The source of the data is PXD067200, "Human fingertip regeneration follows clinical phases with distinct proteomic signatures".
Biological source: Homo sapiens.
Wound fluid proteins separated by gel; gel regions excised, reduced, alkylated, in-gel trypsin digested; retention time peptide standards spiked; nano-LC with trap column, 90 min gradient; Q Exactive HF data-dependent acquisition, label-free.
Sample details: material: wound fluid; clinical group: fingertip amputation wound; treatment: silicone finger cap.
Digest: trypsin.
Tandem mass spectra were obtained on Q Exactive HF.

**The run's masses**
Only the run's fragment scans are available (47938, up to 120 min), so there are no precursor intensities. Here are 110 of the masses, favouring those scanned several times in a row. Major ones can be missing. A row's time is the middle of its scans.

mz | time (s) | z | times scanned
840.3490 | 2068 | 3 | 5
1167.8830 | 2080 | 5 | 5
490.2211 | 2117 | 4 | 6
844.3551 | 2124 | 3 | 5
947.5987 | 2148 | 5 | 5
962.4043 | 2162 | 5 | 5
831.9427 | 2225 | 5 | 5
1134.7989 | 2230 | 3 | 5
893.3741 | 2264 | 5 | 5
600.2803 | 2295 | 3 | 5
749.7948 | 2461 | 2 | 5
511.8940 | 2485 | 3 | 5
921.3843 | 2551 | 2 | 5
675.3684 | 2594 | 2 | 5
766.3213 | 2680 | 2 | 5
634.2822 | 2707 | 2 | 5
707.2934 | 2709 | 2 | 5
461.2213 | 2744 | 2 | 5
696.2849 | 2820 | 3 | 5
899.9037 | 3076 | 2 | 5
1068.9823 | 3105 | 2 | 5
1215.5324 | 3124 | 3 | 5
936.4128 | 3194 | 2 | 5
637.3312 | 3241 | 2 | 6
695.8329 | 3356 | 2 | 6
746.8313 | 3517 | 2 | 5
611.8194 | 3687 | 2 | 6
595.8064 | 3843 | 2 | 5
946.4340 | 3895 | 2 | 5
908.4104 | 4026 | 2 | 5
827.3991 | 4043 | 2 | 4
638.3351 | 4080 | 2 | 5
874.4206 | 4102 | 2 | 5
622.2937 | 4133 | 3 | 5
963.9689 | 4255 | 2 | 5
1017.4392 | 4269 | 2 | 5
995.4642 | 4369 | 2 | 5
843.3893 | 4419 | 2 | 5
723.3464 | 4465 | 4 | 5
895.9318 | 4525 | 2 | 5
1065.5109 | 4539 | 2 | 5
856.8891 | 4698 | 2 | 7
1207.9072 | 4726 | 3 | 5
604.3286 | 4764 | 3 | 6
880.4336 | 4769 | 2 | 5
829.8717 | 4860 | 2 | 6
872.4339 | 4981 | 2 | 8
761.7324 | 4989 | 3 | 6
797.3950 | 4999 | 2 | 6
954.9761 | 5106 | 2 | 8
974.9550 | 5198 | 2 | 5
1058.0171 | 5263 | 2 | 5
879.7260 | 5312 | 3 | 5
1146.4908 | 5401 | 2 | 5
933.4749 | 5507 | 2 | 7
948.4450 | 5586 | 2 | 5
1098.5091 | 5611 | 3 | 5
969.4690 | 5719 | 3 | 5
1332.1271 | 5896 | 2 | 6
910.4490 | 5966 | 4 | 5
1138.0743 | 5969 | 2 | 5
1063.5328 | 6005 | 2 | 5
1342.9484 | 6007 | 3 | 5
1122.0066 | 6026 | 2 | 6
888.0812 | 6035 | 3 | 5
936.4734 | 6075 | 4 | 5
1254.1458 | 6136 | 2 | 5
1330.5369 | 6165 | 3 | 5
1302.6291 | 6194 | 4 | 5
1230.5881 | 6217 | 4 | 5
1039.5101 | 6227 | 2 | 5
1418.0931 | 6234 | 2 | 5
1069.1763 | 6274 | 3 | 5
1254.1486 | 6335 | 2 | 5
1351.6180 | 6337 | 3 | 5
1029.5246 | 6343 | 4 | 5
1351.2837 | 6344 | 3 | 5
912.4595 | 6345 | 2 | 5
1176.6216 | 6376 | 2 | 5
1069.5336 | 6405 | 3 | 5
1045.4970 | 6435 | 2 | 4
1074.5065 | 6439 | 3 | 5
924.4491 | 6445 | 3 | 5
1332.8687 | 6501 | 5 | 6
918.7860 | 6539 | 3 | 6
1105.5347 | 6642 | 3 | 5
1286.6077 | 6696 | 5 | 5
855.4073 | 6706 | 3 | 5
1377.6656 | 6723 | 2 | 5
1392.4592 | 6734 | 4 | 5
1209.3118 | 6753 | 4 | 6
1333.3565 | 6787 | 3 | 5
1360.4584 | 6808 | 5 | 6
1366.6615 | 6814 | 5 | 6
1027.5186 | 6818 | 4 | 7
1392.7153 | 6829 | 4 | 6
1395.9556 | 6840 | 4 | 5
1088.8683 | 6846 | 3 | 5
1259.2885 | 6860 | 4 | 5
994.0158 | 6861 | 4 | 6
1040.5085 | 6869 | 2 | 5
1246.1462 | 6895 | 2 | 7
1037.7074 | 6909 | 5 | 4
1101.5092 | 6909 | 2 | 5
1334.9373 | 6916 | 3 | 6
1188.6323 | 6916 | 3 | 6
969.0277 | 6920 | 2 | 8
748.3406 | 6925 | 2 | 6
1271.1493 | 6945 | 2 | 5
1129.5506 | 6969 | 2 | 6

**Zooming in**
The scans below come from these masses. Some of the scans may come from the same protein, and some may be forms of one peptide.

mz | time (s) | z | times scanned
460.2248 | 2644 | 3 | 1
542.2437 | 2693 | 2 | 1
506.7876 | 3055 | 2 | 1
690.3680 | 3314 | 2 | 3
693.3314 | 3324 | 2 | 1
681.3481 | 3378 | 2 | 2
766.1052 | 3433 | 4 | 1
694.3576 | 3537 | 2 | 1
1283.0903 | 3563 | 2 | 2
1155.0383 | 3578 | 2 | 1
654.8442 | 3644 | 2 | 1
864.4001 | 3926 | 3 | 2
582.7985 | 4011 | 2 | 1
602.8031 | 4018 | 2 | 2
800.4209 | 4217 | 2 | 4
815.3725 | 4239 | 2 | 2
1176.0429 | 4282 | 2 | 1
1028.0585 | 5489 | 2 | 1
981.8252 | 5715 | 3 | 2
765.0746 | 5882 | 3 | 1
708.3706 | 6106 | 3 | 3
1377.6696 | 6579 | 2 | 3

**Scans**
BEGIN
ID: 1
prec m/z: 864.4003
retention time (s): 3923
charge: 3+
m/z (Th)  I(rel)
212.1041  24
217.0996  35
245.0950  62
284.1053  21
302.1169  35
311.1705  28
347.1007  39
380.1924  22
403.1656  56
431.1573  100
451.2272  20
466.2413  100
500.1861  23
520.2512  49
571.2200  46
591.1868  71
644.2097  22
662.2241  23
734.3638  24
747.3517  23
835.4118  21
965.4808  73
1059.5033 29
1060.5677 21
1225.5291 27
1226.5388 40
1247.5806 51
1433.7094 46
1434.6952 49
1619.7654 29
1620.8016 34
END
Peptide: (+26)-MSGEC(cam)APNVSVSVSTSHTTISGGGSR (possible, 40%)
Source protein: Keratin, type II cytoskeletal 1 (KRT1, P04264) (or a close relative), if the peptide is right
Peak assignments: 431.16 [b4], 965.48 [y20 2+], 591.19 [b5], 245.10 [b2], 403.17 [a4], 1247.58 [y13], 520.25 [y6], 1433.71 [y15], 347.10 [int. GEC(cam)], 217.10 [a2], 302.12 [b3], 1059.50 [y11], 311.17 [int. PNV], 212.10 [int. PN], 662.22 [b6], 644.21 [b6-H2O], 835.41 [y9], 284.11 [b3-H2O]

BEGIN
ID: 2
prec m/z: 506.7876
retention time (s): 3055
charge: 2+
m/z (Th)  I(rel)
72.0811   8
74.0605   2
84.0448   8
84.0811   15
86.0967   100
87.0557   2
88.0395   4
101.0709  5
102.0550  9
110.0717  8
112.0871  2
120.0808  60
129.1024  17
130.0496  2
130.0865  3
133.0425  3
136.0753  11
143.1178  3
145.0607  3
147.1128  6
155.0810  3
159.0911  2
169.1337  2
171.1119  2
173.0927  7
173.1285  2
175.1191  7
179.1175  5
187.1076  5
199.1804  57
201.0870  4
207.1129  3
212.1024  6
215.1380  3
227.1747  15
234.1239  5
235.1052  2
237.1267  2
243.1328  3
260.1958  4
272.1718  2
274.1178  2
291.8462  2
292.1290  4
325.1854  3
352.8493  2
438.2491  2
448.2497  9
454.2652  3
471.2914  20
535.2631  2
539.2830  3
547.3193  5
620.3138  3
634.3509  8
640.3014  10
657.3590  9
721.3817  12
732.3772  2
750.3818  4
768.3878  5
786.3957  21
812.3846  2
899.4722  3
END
Peptide: IIEGEPNLK (probable, 95%)
Source protein: Polymeric immunoglobulin receptor (PIGR, P01833)
Peak assignments: 86.10 [immonium L/I], 199.18 [a2], 786.40 [y7], 471.29 [y4], 129.10 [y1-H2O], 84.08 [immonium K-NH3], 227.17 [b2], 102.06 [immonium E], 657.36 [y6], 84.04 [immonium E-H2O], 212.10 [int. PN], 147.11 [y1], 768.39 [y7-H2O], 260.20 [y2], 215.14 [int. IE-CO], 243.13 [int. IE], 130.09 [y1-NH3], 325.19 [int. PNL], 454.27 [y4-NH3], 899.47 [y8], 87.06 [immonium N]

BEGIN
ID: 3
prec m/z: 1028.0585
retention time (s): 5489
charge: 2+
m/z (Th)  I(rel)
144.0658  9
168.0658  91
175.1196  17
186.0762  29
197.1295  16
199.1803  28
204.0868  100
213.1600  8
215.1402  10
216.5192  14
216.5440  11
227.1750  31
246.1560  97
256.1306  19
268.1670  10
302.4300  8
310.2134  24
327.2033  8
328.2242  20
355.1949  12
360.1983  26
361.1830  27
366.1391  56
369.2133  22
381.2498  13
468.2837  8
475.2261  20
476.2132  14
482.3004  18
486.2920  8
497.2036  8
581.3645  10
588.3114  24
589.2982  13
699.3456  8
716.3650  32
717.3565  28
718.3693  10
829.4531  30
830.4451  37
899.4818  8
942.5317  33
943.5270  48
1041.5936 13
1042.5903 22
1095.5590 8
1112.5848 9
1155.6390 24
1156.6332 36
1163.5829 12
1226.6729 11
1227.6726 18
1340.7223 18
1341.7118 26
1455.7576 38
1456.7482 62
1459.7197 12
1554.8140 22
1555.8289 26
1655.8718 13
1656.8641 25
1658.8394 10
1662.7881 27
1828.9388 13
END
Peptide: ILTATVDNANVLLQIDN(deam)AR (probable, 90%); ILTATVDNANVLLQ(deam)IDNAR (unlikely, 10%)
Localization is not certain.
Source protein: Keratin, type I cytoskeletal 14 (KRT14, P02533) (or a close relative)
Peak assignments for the leading candidate: 246.16 [y2], 1456.75 [y13], 943.53 [y8], 830.45 [y7], 1156.63 [y10], 227.18 [b2], 717.36 [y6], 199.18 [a2], 361.18 [y3], 1341.71 [y12], 1555.83 [y14], 1656.86 [y15], 310.21 [b3-H2O], 1042.59 [y9], 328.22 [b3], 482.30 [b5-H2O], 1227.67 [y11], 175.12 [y1], 197.13 [int. LT-H2O], 476.21 [y4], 381.25 [b4-H2O], 1828.94 [y17], 589.30 [y5], 215.14 [int. LT], 581.36 [b6-H2O], 1112.58 [b11], 699.35 [y6-H2O], 1095.56 [b11-NH3], 327.20 [int. NVL], 213.16 [int. VL], 899.48 [b9]

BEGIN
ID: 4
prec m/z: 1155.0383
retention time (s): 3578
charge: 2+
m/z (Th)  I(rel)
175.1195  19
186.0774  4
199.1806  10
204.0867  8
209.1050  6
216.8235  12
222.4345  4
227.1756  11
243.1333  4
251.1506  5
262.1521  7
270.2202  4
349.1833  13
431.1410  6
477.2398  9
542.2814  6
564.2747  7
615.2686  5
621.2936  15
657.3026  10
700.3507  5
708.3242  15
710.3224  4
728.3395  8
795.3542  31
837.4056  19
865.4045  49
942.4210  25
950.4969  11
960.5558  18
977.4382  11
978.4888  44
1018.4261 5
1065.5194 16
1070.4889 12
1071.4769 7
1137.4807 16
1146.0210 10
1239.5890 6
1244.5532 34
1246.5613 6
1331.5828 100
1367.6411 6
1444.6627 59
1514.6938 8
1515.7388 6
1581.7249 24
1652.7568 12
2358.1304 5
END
Peptide: LLEGEDAHLSSSQFSSGSQSSR (confident, 99%)
Source protein: Keratin, type I cytoskeletal 14 (KRT14, P02533) (or a close relative)
Peak assignments: 1331.58 [y13], 1444.66 [y14], 865.40 [b8], 978.49 [b9], 1244.55 [y12], 795.35 [y8], 942.42 [y9], 1581.72 [y15], 837.41 [a8], 175.12 [y1], 1065.52 [b10], 708.32 [y7], 621.29 [y6], 349.18 [y3], 1652.76 [y16], 1070.49 [y10], 950.50 [a9], 977.44 [y19 2+], 227.18 [b2], 1146.02 [precursor-H2O 2+], 199.18 [a2], 657.30 [b6], 477.24 [y4], 1514.69 [b14], 728.34 [b7], 564.27 [y5], 262.15 [y2], 209.11 [int. AH], 1367.64 [b13], 542.28 [b5], 431.14 [int. EGED], 1239.59 [b12], 251.15 [int. HL], 700.35 [a7], 710.32 [b7-H2O], 243.13 [int. LE]

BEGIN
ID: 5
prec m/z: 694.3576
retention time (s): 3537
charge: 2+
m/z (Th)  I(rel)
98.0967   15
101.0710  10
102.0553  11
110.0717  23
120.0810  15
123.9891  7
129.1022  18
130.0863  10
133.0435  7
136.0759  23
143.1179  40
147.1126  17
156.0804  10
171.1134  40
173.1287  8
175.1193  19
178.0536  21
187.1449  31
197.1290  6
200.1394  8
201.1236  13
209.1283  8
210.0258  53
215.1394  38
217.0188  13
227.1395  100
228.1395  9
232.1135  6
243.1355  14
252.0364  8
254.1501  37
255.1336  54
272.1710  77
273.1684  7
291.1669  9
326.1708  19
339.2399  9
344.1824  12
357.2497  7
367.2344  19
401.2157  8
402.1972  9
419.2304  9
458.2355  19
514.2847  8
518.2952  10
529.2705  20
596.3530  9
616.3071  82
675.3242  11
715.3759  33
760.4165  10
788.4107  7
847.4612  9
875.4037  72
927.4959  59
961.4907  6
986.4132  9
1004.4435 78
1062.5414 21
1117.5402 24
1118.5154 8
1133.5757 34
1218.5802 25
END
Peptide: (+26)-EVATNSELVQSGK (probable, 85%)
Source protein: Keratin, type I cytoskeletal 14 (KRT14, P02533) (or a close relative)
Peak assignments: 227.14 [a2], 255.13 [b2], 1133.58 [y11], 1062.54 [y10], 326.17 [b3], 129.10 [y1-H2O], 147.11 [y1], 102.06 [immonium E], 101.07 [immonium Q], 760.42 [y7], 130.09 [y1-NH3], 518.30 [y5], 847.46 [y8], 291.17 [y3], 419.23 [y4], 402.20 [y4-NH3], 401.22 [y4-H2O], 961.49 [y9]

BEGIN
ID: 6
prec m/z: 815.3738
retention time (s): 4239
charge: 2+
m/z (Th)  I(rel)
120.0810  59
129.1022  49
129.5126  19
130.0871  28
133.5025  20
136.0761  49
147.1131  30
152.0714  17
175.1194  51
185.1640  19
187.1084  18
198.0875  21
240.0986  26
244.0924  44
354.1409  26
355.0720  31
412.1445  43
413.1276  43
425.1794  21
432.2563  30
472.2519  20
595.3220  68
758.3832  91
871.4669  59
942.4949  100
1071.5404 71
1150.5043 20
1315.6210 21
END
Peptide: QDADEEALYYTGVR (confident, 99%)
Source protein: Matrix-remodeling-associated protein 5 (MXRA5, Q9NR99)
Peak assignments: 942.49 [y8], 758.38 [y6], 1071.54 [y9], 595.32 [y5], 871.47 [y7], 175.12 [y1], 136.08 [immonium Y], 244.09 [b2], 412.14 [b4-H2O], 413.13 [b4-NH3], 432.26 [y4], 1315.62 [y11]

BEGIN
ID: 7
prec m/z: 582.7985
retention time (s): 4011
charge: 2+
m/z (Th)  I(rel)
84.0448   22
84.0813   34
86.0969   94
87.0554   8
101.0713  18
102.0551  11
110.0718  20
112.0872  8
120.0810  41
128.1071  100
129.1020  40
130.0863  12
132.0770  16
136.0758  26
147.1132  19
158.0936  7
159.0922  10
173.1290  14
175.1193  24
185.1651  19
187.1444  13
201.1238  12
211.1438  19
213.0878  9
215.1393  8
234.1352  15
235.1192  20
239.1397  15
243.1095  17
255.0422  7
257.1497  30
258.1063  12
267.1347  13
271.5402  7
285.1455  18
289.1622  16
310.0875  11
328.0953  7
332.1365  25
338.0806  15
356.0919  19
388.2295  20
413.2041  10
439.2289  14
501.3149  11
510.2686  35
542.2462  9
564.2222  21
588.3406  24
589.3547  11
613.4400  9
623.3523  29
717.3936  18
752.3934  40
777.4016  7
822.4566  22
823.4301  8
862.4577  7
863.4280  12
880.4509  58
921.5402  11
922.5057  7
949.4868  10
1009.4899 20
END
Peptide: (ac)-LEQEIATYR (probable, 85%)
Source protein: Keratin, type I cytoskeletal 14 (KRT14, P02533) (or a close relative)
Peak assignments: 128.11 [a1], 86.10 [immonium L/I], 880.45 [y7], 752.39 [y6], 510.27 [y4], 257.15 [a2], 623.35 [y5], 136.08 [immonium Y], 175.12 [y1], 84.04 [immonium E-H2O], 1009.49 [y8], 285.15 [b2], 101.07 [immonium Q], 439.23 [y3], 267.13 [b2-H2O], 258.11 [int. EQ], 863.43 [y7-NH3], 102.06 [immonium E], 413.20 [b3], 542.25 [b4], 112.09 [immonium R-NH3], 158.09 [y1-NH3]

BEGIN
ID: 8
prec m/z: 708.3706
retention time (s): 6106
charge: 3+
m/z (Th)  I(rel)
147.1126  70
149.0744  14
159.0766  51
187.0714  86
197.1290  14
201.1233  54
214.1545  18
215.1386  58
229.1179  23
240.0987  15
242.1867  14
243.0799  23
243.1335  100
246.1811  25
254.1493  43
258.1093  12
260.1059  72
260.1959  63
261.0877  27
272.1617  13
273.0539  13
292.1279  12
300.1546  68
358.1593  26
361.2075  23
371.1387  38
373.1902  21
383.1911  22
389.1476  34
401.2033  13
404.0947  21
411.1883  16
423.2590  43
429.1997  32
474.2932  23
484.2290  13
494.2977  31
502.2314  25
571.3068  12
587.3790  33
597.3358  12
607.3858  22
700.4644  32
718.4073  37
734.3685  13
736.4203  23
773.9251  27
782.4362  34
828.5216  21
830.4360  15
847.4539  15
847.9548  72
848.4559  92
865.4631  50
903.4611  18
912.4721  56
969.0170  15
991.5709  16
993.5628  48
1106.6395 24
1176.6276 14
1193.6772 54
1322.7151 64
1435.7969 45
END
Peptide: ADLEMQIESLKEELAYLK (confident, 99%)
Source protein: Keratin, type I cytoskeletal 14 (KRT14, P02533) (or a close relative)
Peak assignments: 243.13 [int. LE], 848.46 [y14 2+ iso1], 187.07 [b2], 260.11 [int. MQ], 847.95 [y14 2+], 147.11 [y1], 300.15 [b3], 1322.72 [y11], 260.20 [y2], 215.14 [int. LE-CO], 912.47 [y15 2+], 201.12 [int. SL], 1193.68 [y10], 159.08 [a2], 865.46 [y7], 993.56 [y8], 1435.80 [y12], 423.26 [y3], 371.14 [int. EMQ-H2O], 718.41 [y12 2+], 389.15 [int. EMQ], 782.44 [y13 2+], 429.20 [b4], 494.30 [y4], 773.93 [y13-NH3 2+], 261.09 [int. EM], 358.16 [int. DLE], 502.23 [int. LEMQ], 1106.64 [y9], 229.12 [int. DL], 243.08 [int. EM-H2O], 736.42 [y6], 607.39 [y5], 373.19 [int. MQI], 903.46 [y15-H2O 2+], 411.19 [b4-H2O], 847.45 [y7-H2O], 969.02 [y16 2+], 242.19 [y2-H2O], 401.20 [a4], 272.16 [a3], 597.34 [y10 2+]

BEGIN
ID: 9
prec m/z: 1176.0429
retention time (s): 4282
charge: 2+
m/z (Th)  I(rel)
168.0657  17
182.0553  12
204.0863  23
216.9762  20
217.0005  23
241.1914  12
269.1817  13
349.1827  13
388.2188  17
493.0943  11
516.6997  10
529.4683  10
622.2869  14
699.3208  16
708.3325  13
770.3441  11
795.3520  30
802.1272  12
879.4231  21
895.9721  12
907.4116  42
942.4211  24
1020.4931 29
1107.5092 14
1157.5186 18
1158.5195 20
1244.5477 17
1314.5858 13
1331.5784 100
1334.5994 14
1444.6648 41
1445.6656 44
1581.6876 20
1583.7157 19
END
Compared with scan 4, the neutral mass is about 42.01 Da heavier. Recurring here: scan 4's y3, y7, y8, y9, y12, y13 and y14. Shifted by that mass: scan 4's b2 to 269.18, b6 to 699.32, b7 to 770.34, b8 to 907.41, b9 to 1020.49.
Peptide: (ac)-LLEGEDAHLSSSQFSSGSQSSR (probable, 85%)
Source protein: Keratin, type I cytoskeletal 14 (KRT14, P02533) (or a close relative)
Peak assignments: 1331.58 [y13], 1445.67 [y14 iso1], 907.41 [b8], 1444.66 [y14], 795.35 [y8], 1020.49 [b9], 942.42 [y9], 879.42 [a8], 1158.52 [y11 iso1], 1157.52 [y11], 1244.55 [y12], 699.32 [b6], 708.33 [y7], 349.18 [y3], 269.18 [b2], 241.19 [a2], 770.34 [b7]

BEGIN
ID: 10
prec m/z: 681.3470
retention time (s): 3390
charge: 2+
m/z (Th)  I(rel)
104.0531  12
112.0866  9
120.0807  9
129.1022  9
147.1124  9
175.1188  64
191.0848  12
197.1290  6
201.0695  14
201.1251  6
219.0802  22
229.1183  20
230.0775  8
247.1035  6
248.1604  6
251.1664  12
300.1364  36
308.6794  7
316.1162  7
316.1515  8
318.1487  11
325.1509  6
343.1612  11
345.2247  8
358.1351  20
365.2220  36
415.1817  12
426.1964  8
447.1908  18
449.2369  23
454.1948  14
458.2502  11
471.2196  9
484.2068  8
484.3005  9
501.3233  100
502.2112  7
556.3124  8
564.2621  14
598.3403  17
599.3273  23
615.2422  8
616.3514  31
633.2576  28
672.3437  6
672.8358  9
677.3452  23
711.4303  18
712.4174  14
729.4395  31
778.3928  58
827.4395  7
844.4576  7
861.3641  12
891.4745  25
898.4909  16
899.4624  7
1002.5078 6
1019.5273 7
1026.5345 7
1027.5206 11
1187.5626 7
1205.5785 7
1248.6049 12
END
Peptide: MSVEADIN(deam)GLRR (probable, 90%)
Source protein: Keratin, type I cytoskeletal 14 (KRT14, P02533) (or a close relative)
Peak assignments: 501.32 [y4], 175.12 [y1], 365.22 [y6 2+], 300.14 [b3-H2O], 616.35 [y5], 729.44 [y6], 633.26 [b6], 599.33 [y5-NH3], 219.08 [b2], 229.12 [int. VE], 447.19 [b4], 201.07 [b2-H2O], 712.42 [y6-NH3], 861.36 [b8], 104.05 [immonium M], 415.18 [int. VEAD], 191.08 [a2], 318.15 [b3], 1027.52 [y9-NH3], 458.25 [y8 2+], 672.84 [precursor-NH3 2+], 112.09 [immonium R-NH3], 484.30 [y4-NH3], 316.15 [int. SVE], 615.24 [b6-H2O], 827.44 [y7-NH3], 1187.56 [b11], 1026.53 [y9-H2O], 316.12 [int. EAD], 844.46 [y7], 201.13 [int. VE-CO], 672.34 [precursor-H2O 2+]

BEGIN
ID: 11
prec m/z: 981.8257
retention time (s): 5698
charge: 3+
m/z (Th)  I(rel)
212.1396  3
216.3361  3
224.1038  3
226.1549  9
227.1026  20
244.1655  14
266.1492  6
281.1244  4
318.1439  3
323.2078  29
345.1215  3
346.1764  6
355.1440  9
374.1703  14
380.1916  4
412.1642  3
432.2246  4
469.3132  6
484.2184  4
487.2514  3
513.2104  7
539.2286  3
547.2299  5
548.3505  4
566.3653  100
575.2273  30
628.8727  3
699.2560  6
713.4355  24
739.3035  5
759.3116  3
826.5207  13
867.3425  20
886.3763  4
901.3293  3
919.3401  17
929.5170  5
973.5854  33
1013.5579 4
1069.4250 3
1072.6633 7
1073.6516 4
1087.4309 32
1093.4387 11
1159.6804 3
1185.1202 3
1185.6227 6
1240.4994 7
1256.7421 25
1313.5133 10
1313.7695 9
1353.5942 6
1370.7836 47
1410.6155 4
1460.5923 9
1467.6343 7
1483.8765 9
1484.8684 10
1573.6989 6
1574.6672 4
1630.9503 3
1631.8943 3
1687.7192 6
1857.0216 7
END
Peptide: YGPPC(cam)PSC(cam)PAPEFLGGPSVFLFPPKPK (confident, 99%)
Source protein: Immunoglobulin heavy constant gamma 4 (IGHG4, P01861)
Peak assignments: 566.37 [y5], 1370.78 [y13], 973.59 [y8], 1087.43 [b10], 575.23 [b5], 323.21 [int. PPK], 1256.74 [y11], 713.44 [y6], 227.10 [int. PE], 919.34 [b8], 374.17 [int. PEF], 244.17 [y2], 826.52 [y7], 1484.87 [y14 iso1], 1313.51 [b12], 1313.77 [y12], 1460.59 [b13], 226.15 [y2-H2O], 355.14 [int. PPC(cam)], 1483.88 [y14], 1857.02 [y17], 1072.66 [y9], 513.21 [int. PSC(cam)PA], 1573.70 [b14], 699.26 [int. PPC(cam)PSC(cam)], 1185.62 [y22 2+ iso1], 469.31 [y4], 266.15 [int. PAP], 1687.72 [b16], 547.23 [a5], 628.87 [y11 2+], 412.16 [int. GPPC(cam)], 1159.68 [y10], 318.14 [b3], 759.31 [b7], 1185.12 [y22 2+], 487.25 [int. PEFL], 539.23 [int. PPC(cam)PS], 345.12 [int. C(cam)PS], 1069.43 [b10-H2O], 1630.95 [y15], 901.33 [b8-H2O]

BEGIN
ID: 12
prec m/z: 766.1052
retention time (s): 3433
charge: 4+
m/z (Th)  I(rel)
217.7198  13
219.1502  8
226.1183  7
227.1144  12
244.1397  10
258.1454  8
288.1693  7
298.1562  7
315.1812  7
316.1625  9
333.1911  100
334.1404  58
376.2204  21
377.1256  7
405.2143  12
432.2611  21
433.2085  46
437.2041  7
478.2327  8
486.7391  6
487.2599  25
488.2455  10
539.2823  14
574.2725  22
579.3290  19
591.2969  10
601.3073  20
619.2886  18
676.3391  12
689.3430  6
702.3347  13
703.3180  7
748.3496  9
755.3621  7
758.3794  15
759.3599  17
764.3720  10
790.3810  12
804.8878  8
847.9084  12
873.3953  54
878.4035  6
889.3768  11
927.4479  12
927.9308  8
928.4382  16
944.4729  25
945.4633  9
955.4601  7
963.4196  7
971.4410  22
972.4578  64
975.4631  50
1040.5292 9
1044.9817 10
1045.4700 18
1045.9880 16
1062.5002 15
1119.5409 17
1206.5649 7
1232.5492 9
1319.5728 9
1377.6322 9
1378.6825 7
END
Peptide: SRW(ox)QEGNVFSC(cam)SVMHEALHNHYTQK (possible, 40%)
Source protein: Immunoglobulin heavy constant gamma 4 (IGHG4, P01861), if the peptide is right
Peak assignments: 574.27 [b4], 971.44 [y16 2+], 376.22 [y3], 928.44 [y15 2+ iso1], 539.28 [y4], 676.34 [y5], 927.45 [y7], 790.38 [y6], 227.11 [b2-NH3], 847.91 [y14 2+], 244.14 [b2], 1044.98 [y17 2+], 1040.53 [y8], 258.15 [y2-NH3], 927.93 [y15 2+], 703.32 [b5], 226.12 [y5 3+], 689.34 [y11 2+]

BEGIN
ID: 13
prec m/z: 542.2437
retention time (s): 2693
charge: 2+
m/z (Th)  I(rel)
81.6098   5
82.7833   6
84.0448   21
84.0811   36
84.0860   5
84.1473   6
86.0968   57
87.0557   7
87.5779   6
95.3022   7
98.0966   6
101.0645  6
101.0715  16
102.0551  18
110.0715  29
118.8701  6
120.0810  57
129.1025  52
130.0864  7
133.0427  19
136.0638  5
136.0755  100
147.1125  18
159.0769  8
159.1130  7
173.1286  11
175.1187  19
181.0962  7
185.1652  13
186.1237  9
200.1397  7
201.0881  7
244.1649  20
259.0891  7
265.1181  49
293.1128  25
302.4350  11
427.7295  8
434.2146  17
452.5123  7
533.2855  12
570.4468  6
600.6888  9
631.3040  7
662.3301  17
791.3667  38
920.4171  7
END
Peptide: YEEEVVC(cam)R (confident, 99%)
Source protein: Keratin, type II cuticular Hb4 (KRT84, Q9NSB2) (or a close relative)
Peak assignments: 136.08 [immonium Y], 265.12 [a2], 791.37 [y6], 293.11 [b2], 84.04 [immonium E-H2O], 133.04 [immonium C(cam)], 175.12 [y1], 102.06 [immonium E], 662.33 [y5], 434.21 [y3], 533.29 [y4], 920.42 [y7]

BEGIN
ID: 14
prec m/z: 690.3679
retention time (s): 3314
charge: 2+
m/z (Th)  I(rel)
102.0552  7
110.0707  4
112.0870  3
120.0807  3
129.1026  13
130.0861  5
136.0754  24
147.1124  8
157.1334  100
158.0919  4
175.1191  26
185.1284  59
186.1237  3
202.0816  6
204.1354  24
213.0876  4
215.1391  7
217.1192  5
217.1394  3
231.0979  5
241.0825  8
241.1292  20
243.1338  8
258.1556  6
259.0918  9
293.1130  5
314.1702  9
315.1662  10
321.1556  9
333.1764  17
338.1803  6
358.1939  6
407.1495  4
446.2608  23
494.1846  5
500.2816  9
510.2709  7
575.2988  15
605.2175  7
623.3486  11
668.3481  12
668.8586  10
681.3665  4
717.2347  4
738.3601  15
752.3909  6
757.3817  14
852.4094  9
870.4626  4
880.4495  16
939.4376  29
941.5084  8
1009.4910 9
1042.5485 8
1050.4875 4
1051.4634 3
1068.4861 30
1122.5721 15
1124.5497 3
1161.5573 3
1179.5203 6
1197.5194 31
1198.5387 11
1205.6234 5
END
Relative to scan 7, the neutral mass is about 215.14 Da heavier. Recurring here: that scan's y1, y4, y5, y6, y7 and y8. Shifted by that mass: scan 7's b2 to 500.28 (b4 here), b4 to 757.38 (b6 here).
Peptide: TRLEQEIATYR (confident, 99%)
Source protein: Keratin, type I cytoskeletal 14 (KRT14, P02533) (or a close relative)
Peak assignments: 175.12 [y1], 136.08 [immonium Y], 241.13 [b2-NH3], 880.45 [y7], 1122.57 [y9], 757.38 [b6], 623.35 [y5], 1009.49 [y8], 500.28 [b4], 321.16 [y2-NH3], 1042.55 [b9], 941.51 [b8], 510.27 [y4], 102.06 [immonium E], 752.39 [y6], 338.18 [y2], 258.16 [b2], 1205.62 [b10], 681.37 [precursor-H2O 2+], 870.46 [b7], 158.09 [y1-NH3], 112.09 [immonium R-NH3]
Probable second peptide in the scan: ALEESNYELEGK, charge 2, m/z 691.33; its peaks: 147.11 [y1], 185.13 [b2], 204.14 [y2], 314.17 [b3], 333.18 [y3], 446.26 [y4], 575.30 [y5], 738.36 [y6], 852.41 [y7], 939.44 [y8], 1068.49 [y9], 1197.52 [y10]

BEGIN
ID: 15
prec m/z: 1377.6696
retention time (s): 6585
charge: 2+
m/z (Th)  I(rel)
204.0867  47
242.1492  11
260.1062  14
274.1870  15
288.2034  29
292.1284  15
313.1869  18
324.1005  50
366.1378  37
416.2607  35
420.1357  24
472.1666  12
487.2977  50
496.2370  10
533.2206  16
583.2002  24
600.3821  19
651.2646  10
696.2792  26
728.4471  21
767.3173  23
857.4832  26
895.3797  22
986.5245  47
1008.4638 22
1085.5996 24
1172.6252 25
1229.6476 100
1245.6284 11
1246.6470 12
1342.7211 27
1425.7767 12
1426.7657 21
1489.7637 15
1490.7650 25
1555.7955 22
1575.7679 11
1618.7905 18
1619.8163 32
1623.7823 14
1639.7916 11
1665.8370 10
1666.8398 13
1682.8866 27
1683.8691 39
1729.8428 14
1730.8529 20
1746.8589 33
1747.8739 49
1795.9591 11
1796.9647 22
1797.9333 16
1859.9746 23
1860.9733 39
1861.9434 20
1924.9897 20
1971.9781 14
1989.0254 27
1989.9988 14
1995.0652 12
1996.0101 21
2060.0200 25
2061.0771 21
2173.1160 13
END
Peptide: YC(cam)MQLAQIQEM(ox)IGSVEEQLAQLR (confident, 99%)
Source protein: Keratin, type I cytoskeletal 14 (KRT14, P02533) (or a close relative)
Peak assignments: 1229.65 [y11], 487.30 [y4], 324.10 [b2], 1747.87 [y15 iso1], 986.52 [y8], 416.26 [y3], 1746.86 [y15], 288.20 [y2], 1342.72 [y12], 857.48 [y7], 696.28 [b5], 1172.63 [y10], 1490.77 [y13 iso1], 420.14 [int. C(cam)MQ], 1085.60 [y9], 583.20 [b4], 767.32 [b6], 895.38 [b7], 1796.96 [y16-CH4SO iso1], 1008.46 [b8], 728.45 [y6], 1730.85 [y15-NH3 iso1], 600.38 [y5], 313.19 [int. QLA], 533.22 [int. C(cam)MQL], 1489.76 [y13], 260.11 [int. MQ], 1729.84 [y15-NH3], 1425.78 [y13-CH4SO], 242.15 [int. QL], 1795.96 [y16-CH4SO]

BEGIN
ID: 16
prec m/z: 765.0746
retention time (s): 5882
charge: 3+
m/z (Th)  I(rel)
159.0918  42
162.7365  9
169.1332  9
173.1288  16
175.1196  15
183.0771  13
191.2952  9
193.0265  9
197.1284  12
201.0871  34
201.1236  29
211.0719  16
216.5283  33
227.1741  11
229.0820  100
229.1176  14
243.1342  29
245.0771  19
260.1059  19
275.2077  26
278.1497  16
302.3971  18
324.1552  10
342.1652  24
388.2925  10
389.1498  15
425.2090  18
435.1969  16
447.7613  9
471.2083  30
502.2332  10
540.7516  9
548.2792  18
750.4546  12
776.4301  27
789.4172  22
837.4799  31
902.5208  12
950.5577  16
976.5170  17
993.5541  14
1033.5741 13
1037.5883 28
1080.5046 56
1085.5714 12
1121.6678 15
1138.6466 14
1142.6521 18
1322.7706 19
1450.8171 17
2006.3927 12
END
Peptide: (ac)-ADLEMQIESLKEELAYLKK (unlikely, 35%)
Source protein: Keratin, type I cytoskeletal 14 (KRT14, P02533) (or a close relative), if the peptide is right
Peak assignments: 229.08 [b2], 201.09 [a2], 837.48 [y14-H2O 2+], 471.21 [b4], 275.21 [y2], 342.17 [b3], 1450.82 [y12], 976.52 [y16 2+], 211.07 [b2-H2O], 1121.67 [y9], 389.15 [int. EMQ], 993.55 [y8], 388.29 [y3], 324.16 [b3-H2O], 502.23 [int. LEMQ]

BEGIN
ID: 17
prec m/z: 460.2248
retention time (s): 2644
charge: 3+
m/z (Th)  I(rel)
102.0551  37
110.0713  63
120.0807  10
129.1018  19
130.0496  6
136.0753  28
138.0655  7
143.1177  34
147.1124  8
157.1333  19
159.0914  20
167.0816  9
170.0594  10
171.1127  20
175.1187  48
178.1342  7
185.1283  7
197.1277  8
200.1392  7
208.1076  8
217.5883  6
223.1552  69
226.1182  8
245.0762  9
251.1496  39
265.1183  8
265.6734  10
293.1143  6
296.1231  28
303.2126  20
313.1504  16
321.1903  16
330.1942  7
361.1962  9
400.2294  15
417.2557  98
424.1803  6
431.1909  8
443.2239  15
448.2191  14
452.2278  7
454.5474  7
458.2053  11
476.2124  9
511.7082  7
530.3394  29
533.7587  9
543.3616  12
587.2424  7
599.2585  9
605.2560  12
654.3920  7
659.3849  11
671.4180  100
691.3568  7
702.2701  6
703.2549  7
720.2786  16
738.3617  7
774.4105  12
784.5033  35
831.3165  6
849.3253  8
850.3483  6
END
Peptide: none found

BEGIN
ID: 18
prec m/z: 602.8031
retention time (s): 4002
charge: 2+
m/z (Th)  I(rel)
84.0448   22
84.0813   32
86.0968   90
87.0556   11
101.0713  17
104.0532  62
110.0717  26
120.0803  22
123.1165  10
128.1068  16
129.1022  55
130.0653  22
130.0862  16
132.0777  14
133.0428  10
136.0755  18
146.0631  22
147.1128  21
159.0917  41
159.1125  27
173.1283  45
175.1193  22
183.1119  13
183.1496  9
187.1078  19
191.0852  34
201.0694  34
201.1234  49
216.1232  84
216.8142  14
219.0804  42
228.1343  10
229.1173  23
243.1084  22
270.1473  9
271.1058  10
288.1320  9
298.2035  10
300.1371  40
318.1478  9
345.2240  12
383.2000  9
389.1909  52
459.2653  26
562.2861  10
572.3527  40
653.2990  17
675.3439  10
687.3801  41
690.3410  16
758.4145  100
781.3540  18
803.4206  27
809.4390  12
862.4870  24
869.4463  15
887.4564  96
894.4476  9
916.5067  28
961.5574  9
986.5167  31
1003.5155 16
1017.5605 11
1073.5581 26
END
Against scan 10, this peptide measures about 157.09 Da lighter. The peaks in common include that scan's b2, b3 and y1. Moved by the same mass: that scan's y5 to 459.27 (y4 here), y6 to 572.35 (y5 here), y7 to 687.38 (y6 here).
Peptide: MSVEADINGLR (confident, 99%)
Source protein: Keratin, type I cytoskeletal 14 (KRT14, P02533) (or a close relative)
Peak assignments: 758.41 [y7], 887.46 [y8], 86.10 [immonium L/I], 104.05 [immonium M], 201.12 [int. VE-CO], 219.08 [b2], 687.38 [y6], 572.35 [y5], 300.14 [b3-H2O], 201.07 [b2-H2O], 191.09 [a2], 986.52 [y9], 159.11 [int. SV-CO], 1073.56 [y10], 459.27 [y4], 229.12 [int. VE], 175.12 [y1], 84.04 [immonium E-H2O], 187.11 [int. SV], 869.45 [y8-H2O], 345.22 [y3], 87.06 [immonium N], 228.13 [int. IN], 318.15 [b3]

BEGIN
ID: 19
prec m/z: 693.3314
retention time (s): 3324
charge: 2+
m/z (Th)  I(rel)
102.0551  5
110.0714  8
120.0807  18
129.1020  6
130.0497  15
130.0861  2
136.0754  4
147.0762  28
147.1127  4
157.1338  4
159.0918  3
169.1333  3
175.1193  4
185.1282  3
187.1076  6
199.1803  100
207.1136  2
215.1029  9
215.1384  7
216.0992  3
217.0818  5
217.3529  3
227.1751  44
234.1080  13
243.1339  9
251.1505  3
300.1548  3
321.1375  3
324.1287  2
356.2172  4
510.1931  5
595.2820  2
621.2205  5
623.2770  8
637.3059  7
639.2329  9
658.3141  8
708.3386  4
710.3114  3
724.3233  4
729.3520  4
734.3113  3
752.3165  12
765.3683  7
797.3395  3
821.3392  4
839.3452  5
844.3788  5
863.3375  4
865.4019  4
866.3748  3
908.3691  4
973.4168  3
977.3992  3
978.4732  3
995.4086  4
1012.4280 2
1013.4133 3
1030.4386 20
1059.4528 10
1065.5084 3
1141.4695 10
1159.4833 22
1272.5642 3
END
Compared with scan 4, this peptide measures about 923.41 Da lighter. Shared peaks include that scan's b2, b8 and b10. Shifted by that mass: that scan's y10 to 147.08 (y1 here), y12 to 321.14 (y3 here), y15 to 658.31 (y6 here), y16 to 729.35 (y7 here).
Peptide: LLEGEDAHLSSSQ (confident, 99%)
Source protein: Keratin, type I cytoskeletal 14 (KRT14, P02533) (or a close relative)
Peak assignments: 199.18 [a2], 227.18 [b2], 147.08 [y1], 1159.48 [y11], 1030.44 [y10], 130.05 [y1-NH3], 234.11 [y2], 1141.47 [y11-H2O], 243.13 [int. LE], 110.07 [immonium H], 658.31 [y6], 215.14 [int. LE-CO], 844.38 [y8], 102.06 [immonium E], 217.08 [y2-NH3], 865.40 [b8], 729.35 [y7], 356.22 [b3], 1013.41 [y10-NH3], 973.42 [y9], 251.15 [int. HL], 216.10 [y2-H2O], 321.14 [y3], 1065.51 [b10], 1272.56 [y12], 300.15 [int. LEG], 324.13 [int. DAH], 1012.43 [y10-H2O]

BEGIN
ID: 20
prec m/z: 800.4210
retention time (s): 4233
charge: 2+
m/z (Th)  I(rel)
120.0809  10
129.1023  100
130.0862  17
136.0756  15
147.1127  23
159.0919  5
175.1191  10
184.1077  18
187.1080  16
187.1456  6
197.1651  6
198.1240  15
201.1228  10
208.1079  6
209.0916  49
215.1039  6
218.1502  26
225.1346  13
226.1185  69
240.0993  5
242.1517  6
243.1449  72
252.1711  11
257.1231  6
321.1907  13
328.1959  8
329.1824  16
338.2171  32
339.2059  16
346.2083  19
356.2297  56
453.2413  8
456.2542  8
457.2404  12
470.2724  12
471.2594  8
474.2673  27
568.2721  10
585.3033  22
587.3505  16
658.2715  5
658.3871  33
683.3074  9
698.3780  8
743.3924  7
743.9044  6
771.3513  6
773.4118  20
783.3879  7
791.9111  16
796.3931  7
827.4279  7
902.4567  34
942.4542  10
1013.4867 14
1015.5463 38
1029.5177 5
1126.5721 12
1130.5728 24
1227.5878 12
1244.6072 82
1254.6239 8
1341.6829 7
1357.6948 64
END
Peptide: NKLNDLEDALQQAK (confident, 99%)
Source protein: Keratin, type II cytoskeletal 1 (KRT1, P04264) (or a close relative)
Peak assignments: 129.10 [y1-H2O], 1244.61 [y11], 243.14 [b2], 226.12 [b2-NH3], 1357.69 [y12], 356.23 [b3], 1015.55 [y9], 902.46 [y8], 658.39 [y6], 338.22 [b3-H2O], 474.27 [y4], 218.15 [y2], 1130.57 [y10], 147.11 [y1], 585.30 [b5], 773.41 [y7], 346.21 [y3], 130.09 [y1-NH3], 329.18 [y3-NH3], 587.35 [y5], 339.21 [b3-NH3], 791.91 [precursor-NH3 2+], 1013.49 [b9], 225.13 [b2-H2O], 457.24 [y4-NH3], 470.27 [b4], 1126.57 [b10], 1227.59 [y11-NH3], 942.45 [b8], 201.12 [y2-NH3], 568.27 [b5-NH3], 1254.62 [b11], 328.20 [y3-H2O], 453.24 [b4-NH3], 456.25 [y4-H2O], 471.26 [int. KLND], 698.38 [b6], 827.43 [b7], 743.39 [y13 2+], 242.15 [int. LQ], 257.12 [int. QQ]

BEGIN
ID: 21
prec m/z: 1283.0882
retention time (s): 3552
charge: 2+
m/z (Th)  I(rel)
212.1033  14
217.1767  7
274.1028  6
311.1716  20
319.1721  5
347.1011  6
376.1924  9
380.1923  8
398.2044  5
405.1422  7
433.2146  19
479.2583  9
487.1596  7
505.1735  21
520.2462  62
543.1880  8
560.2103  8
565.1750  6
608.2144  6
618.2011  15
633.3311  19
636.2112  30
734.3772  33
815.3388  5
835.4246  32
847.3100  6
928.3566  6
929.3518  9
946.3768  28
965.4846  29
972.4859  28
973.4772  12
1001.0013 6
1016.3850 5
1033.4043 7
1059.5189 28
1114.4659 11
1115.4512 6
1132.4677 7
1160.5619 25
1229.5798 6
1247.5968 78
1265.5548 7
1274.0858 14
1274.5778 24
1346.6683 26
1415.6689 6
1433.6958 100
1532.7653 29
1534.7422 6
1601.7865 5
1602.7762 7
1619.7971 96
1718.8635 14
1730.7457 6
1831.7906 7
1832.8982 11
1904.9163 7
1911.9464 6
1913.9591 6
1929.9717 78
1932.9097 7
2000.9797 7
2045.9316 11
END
Peptide: MSGEC(cam)APNVSVSVSTSHTTISGGGSR (confident, 99%)
Source protein: Keratin, type II cytoskeletal 1 (KRT1, P04264) (or a close relative)
Peak assignments: 1433.70 [y15], 1619.80 [y17], 1247.60 [y13], 1929.97 [y20], 520.25 [y6], 734.38 [y8], 835.42 [y9], 636.21 [b6], 965.48 [y20 2+], 1532.77 [y16], 946.38 [b9], 972.49 [y10], 1059.52 [y11], 1346.67 [y14], 1160.56 [y12], 1274.58 [precursor-NH3 2+], 311.17 [int. PNV], 633.33 [y7], 433.21 [y5], 618.20 [b6-H2O], 212.10 [int. PN], 1718.86 [y18], 1274.09 [precursor-H2O 2+], 1114.47 [b11-H2O], 1832.90 [y19], 2045.93 [b20], 929.35 [b9-NH3], 376.19 [y4], 1602.78 [y17-NH3], 1033.40 [b10], 1831.79 [b18], 1132.47 [b11], 2000.98 [y21], 405.14 [b4], 847.31 [b8], 274.10 [int. SGE], 1730.75 [b17], 565.18 [b5], 608.21 [a6], 1115.45 [b11-NH3], 1229.58 [y13-H2O], 928.36 [b9-H2O], 1911.95 [y20-H2O], 1001.00 [y21 2+], 347.10 [int. GEC(cam)], 1601.79 [y17-H2O], 319.17 [y3], 398.20 [int. PNVS], 1016.39 [b10-NH3]

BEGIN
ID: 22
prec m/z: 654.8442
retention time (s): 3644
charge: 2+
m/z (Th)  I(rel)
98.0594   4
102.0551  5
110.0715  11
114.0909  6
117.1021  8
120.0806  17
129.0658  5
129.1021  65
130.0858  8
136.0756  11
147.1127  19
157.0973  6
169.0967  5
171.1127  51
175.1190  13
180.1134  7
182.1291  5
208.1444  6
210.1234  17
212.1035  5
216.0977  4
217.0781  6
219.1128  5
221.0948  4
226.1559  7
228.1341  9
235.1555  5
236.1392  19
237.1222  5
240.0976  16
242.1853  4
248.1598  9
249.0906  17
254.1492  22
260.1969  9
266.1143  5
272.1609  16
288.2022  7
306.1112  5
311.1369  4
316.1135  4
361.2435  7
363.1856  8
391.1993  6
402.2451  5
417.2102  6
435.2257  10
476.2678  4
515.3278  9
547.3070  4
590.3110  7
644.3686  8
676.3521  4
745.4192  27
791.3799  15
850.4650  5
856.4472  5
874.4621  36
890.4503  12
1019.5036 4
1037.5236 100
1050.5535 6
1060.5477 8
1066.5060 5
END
Peptide: (ac)-TKYETELNLR (possible, 60%); TK(ac)YETELNLR (unlikely, 30%)
Localization is not certain.
Source protein: Keratin, type I cytoskeletal 14 (KRT14, P02533) (or a close relative)
Peak assignments for the leading candidate: 1037.52 [y8], 874.46 [y7], 745.42 [y6], 254.15 [b2-H2O], 272.16 [b2], 175.12 [y1], 136.08 [immonium Y], 435.23 [b3], 515.33 [y4], 644.37 [y5], 288.20 [y2], 417.21 [b3-H2O], 856.45 [y7-H2O], 402.25 [y3], 102.06 [immonium E], 1019.50 [y8-H2O]

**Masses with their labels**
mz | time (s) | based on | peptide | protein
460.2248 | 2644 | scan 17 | no label | -
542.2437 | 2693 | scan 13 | YEEEVVC(cam)R | KRT84 (or a close relative)
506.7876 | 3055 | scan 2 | IIEGEPNLK | PIGR
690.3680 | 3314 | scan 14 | TRLEQEIATYR | KRT14 (or a close relative)
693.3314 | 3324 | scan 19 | LLEGEDAHLSSSQ | KRT14 (or a close relative)
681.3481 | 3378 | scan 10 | MSVEADIN(deam)GLRR | KRT14 (or a close relative)
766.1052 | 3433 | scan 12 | SRW(ox)QEGNVFSC(cam)SVMHEALHNHYTQK (only a guess) | IGHG4, if the peptide is right
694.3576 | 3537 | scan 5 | (+26)-EVATNSELVQSGK | KRT14 (or a close relative)
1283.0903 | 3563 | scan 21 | MSGEC(cam)APNVSVSVSTSHTTISGGGSR | KRT1 (or a close relative)
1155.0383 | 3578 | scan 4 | LLEGEDAHLSSSQFSSGSQSSR | KRT14 (or a close relative)
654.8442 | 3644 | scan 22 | (ac)-TKYETELNLR (site uncertain) | KRT14 (or a close relative)
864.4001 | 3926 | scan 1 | (+26)-MSGEC(cam)APNVSVSVSTSHTTISGGGSR (only a guess) | KRT1 (or a close relative), if the peptide is right
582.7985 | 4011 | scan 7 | (ac)-LEQEIATYR | KRT14 (or a close relative)
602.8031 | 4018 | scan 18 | MSVEADINGLR | KRT14 (or a close relative)
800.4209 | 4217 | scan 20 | NKLNDLEDALQQAK | KRT1 (or a close relative)
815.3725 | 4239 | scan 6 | QDADEEALYYTGVR | MXRA5
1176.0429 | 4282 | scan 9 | (ac)-LLEGEDAHLSSSQFSSGSQSSR | KRT14 (or a close relative)
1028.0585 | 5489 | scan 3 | ILTATVDNANVLLQIDN(deam)AR (site uncertain) | KRT14 (or a close relative)
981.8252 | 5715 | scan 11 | YGPPC(cam)PSC(cam)PAPEFLGGPSVFLFPPKPK | IGHG4
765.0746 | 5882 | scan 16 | (ac)-ADLEMQIESLKEELAYLKK (only a guess) | KRT14 (or a close relative), if the peptide is right
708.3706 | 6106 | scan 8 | ADLEMQIESLKEELAYLK | KRT14 (or a close relative)
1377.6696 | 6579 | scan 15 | YC(cam)MQLAQIQEM(ox)IGSVEEQLAQLR | KRT14 (or a close relative)

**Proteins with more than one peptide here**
- Scans 3, 4, 5, 7, 8, 9, 10, 14, 15, 18, 19 and 22: 11 peptides of Keratin, type I cytoskeletal 14 (KRT14, P02533). These scans cover residues 176-194, 202-223, 233-250, 316-328, 366-388, 406-416 and 418-439 of its 472 residues. 5 of the peptides could also come from a close relative. Scan 16 may belong here too.
- Scans 20 and 21: 2 peptides of Keratin, type II cytoskeletal 1 (KRT1, P04264). These scans cover residues 442-455 and 493-518 of its 644 residues. Scan 1 may belong here too.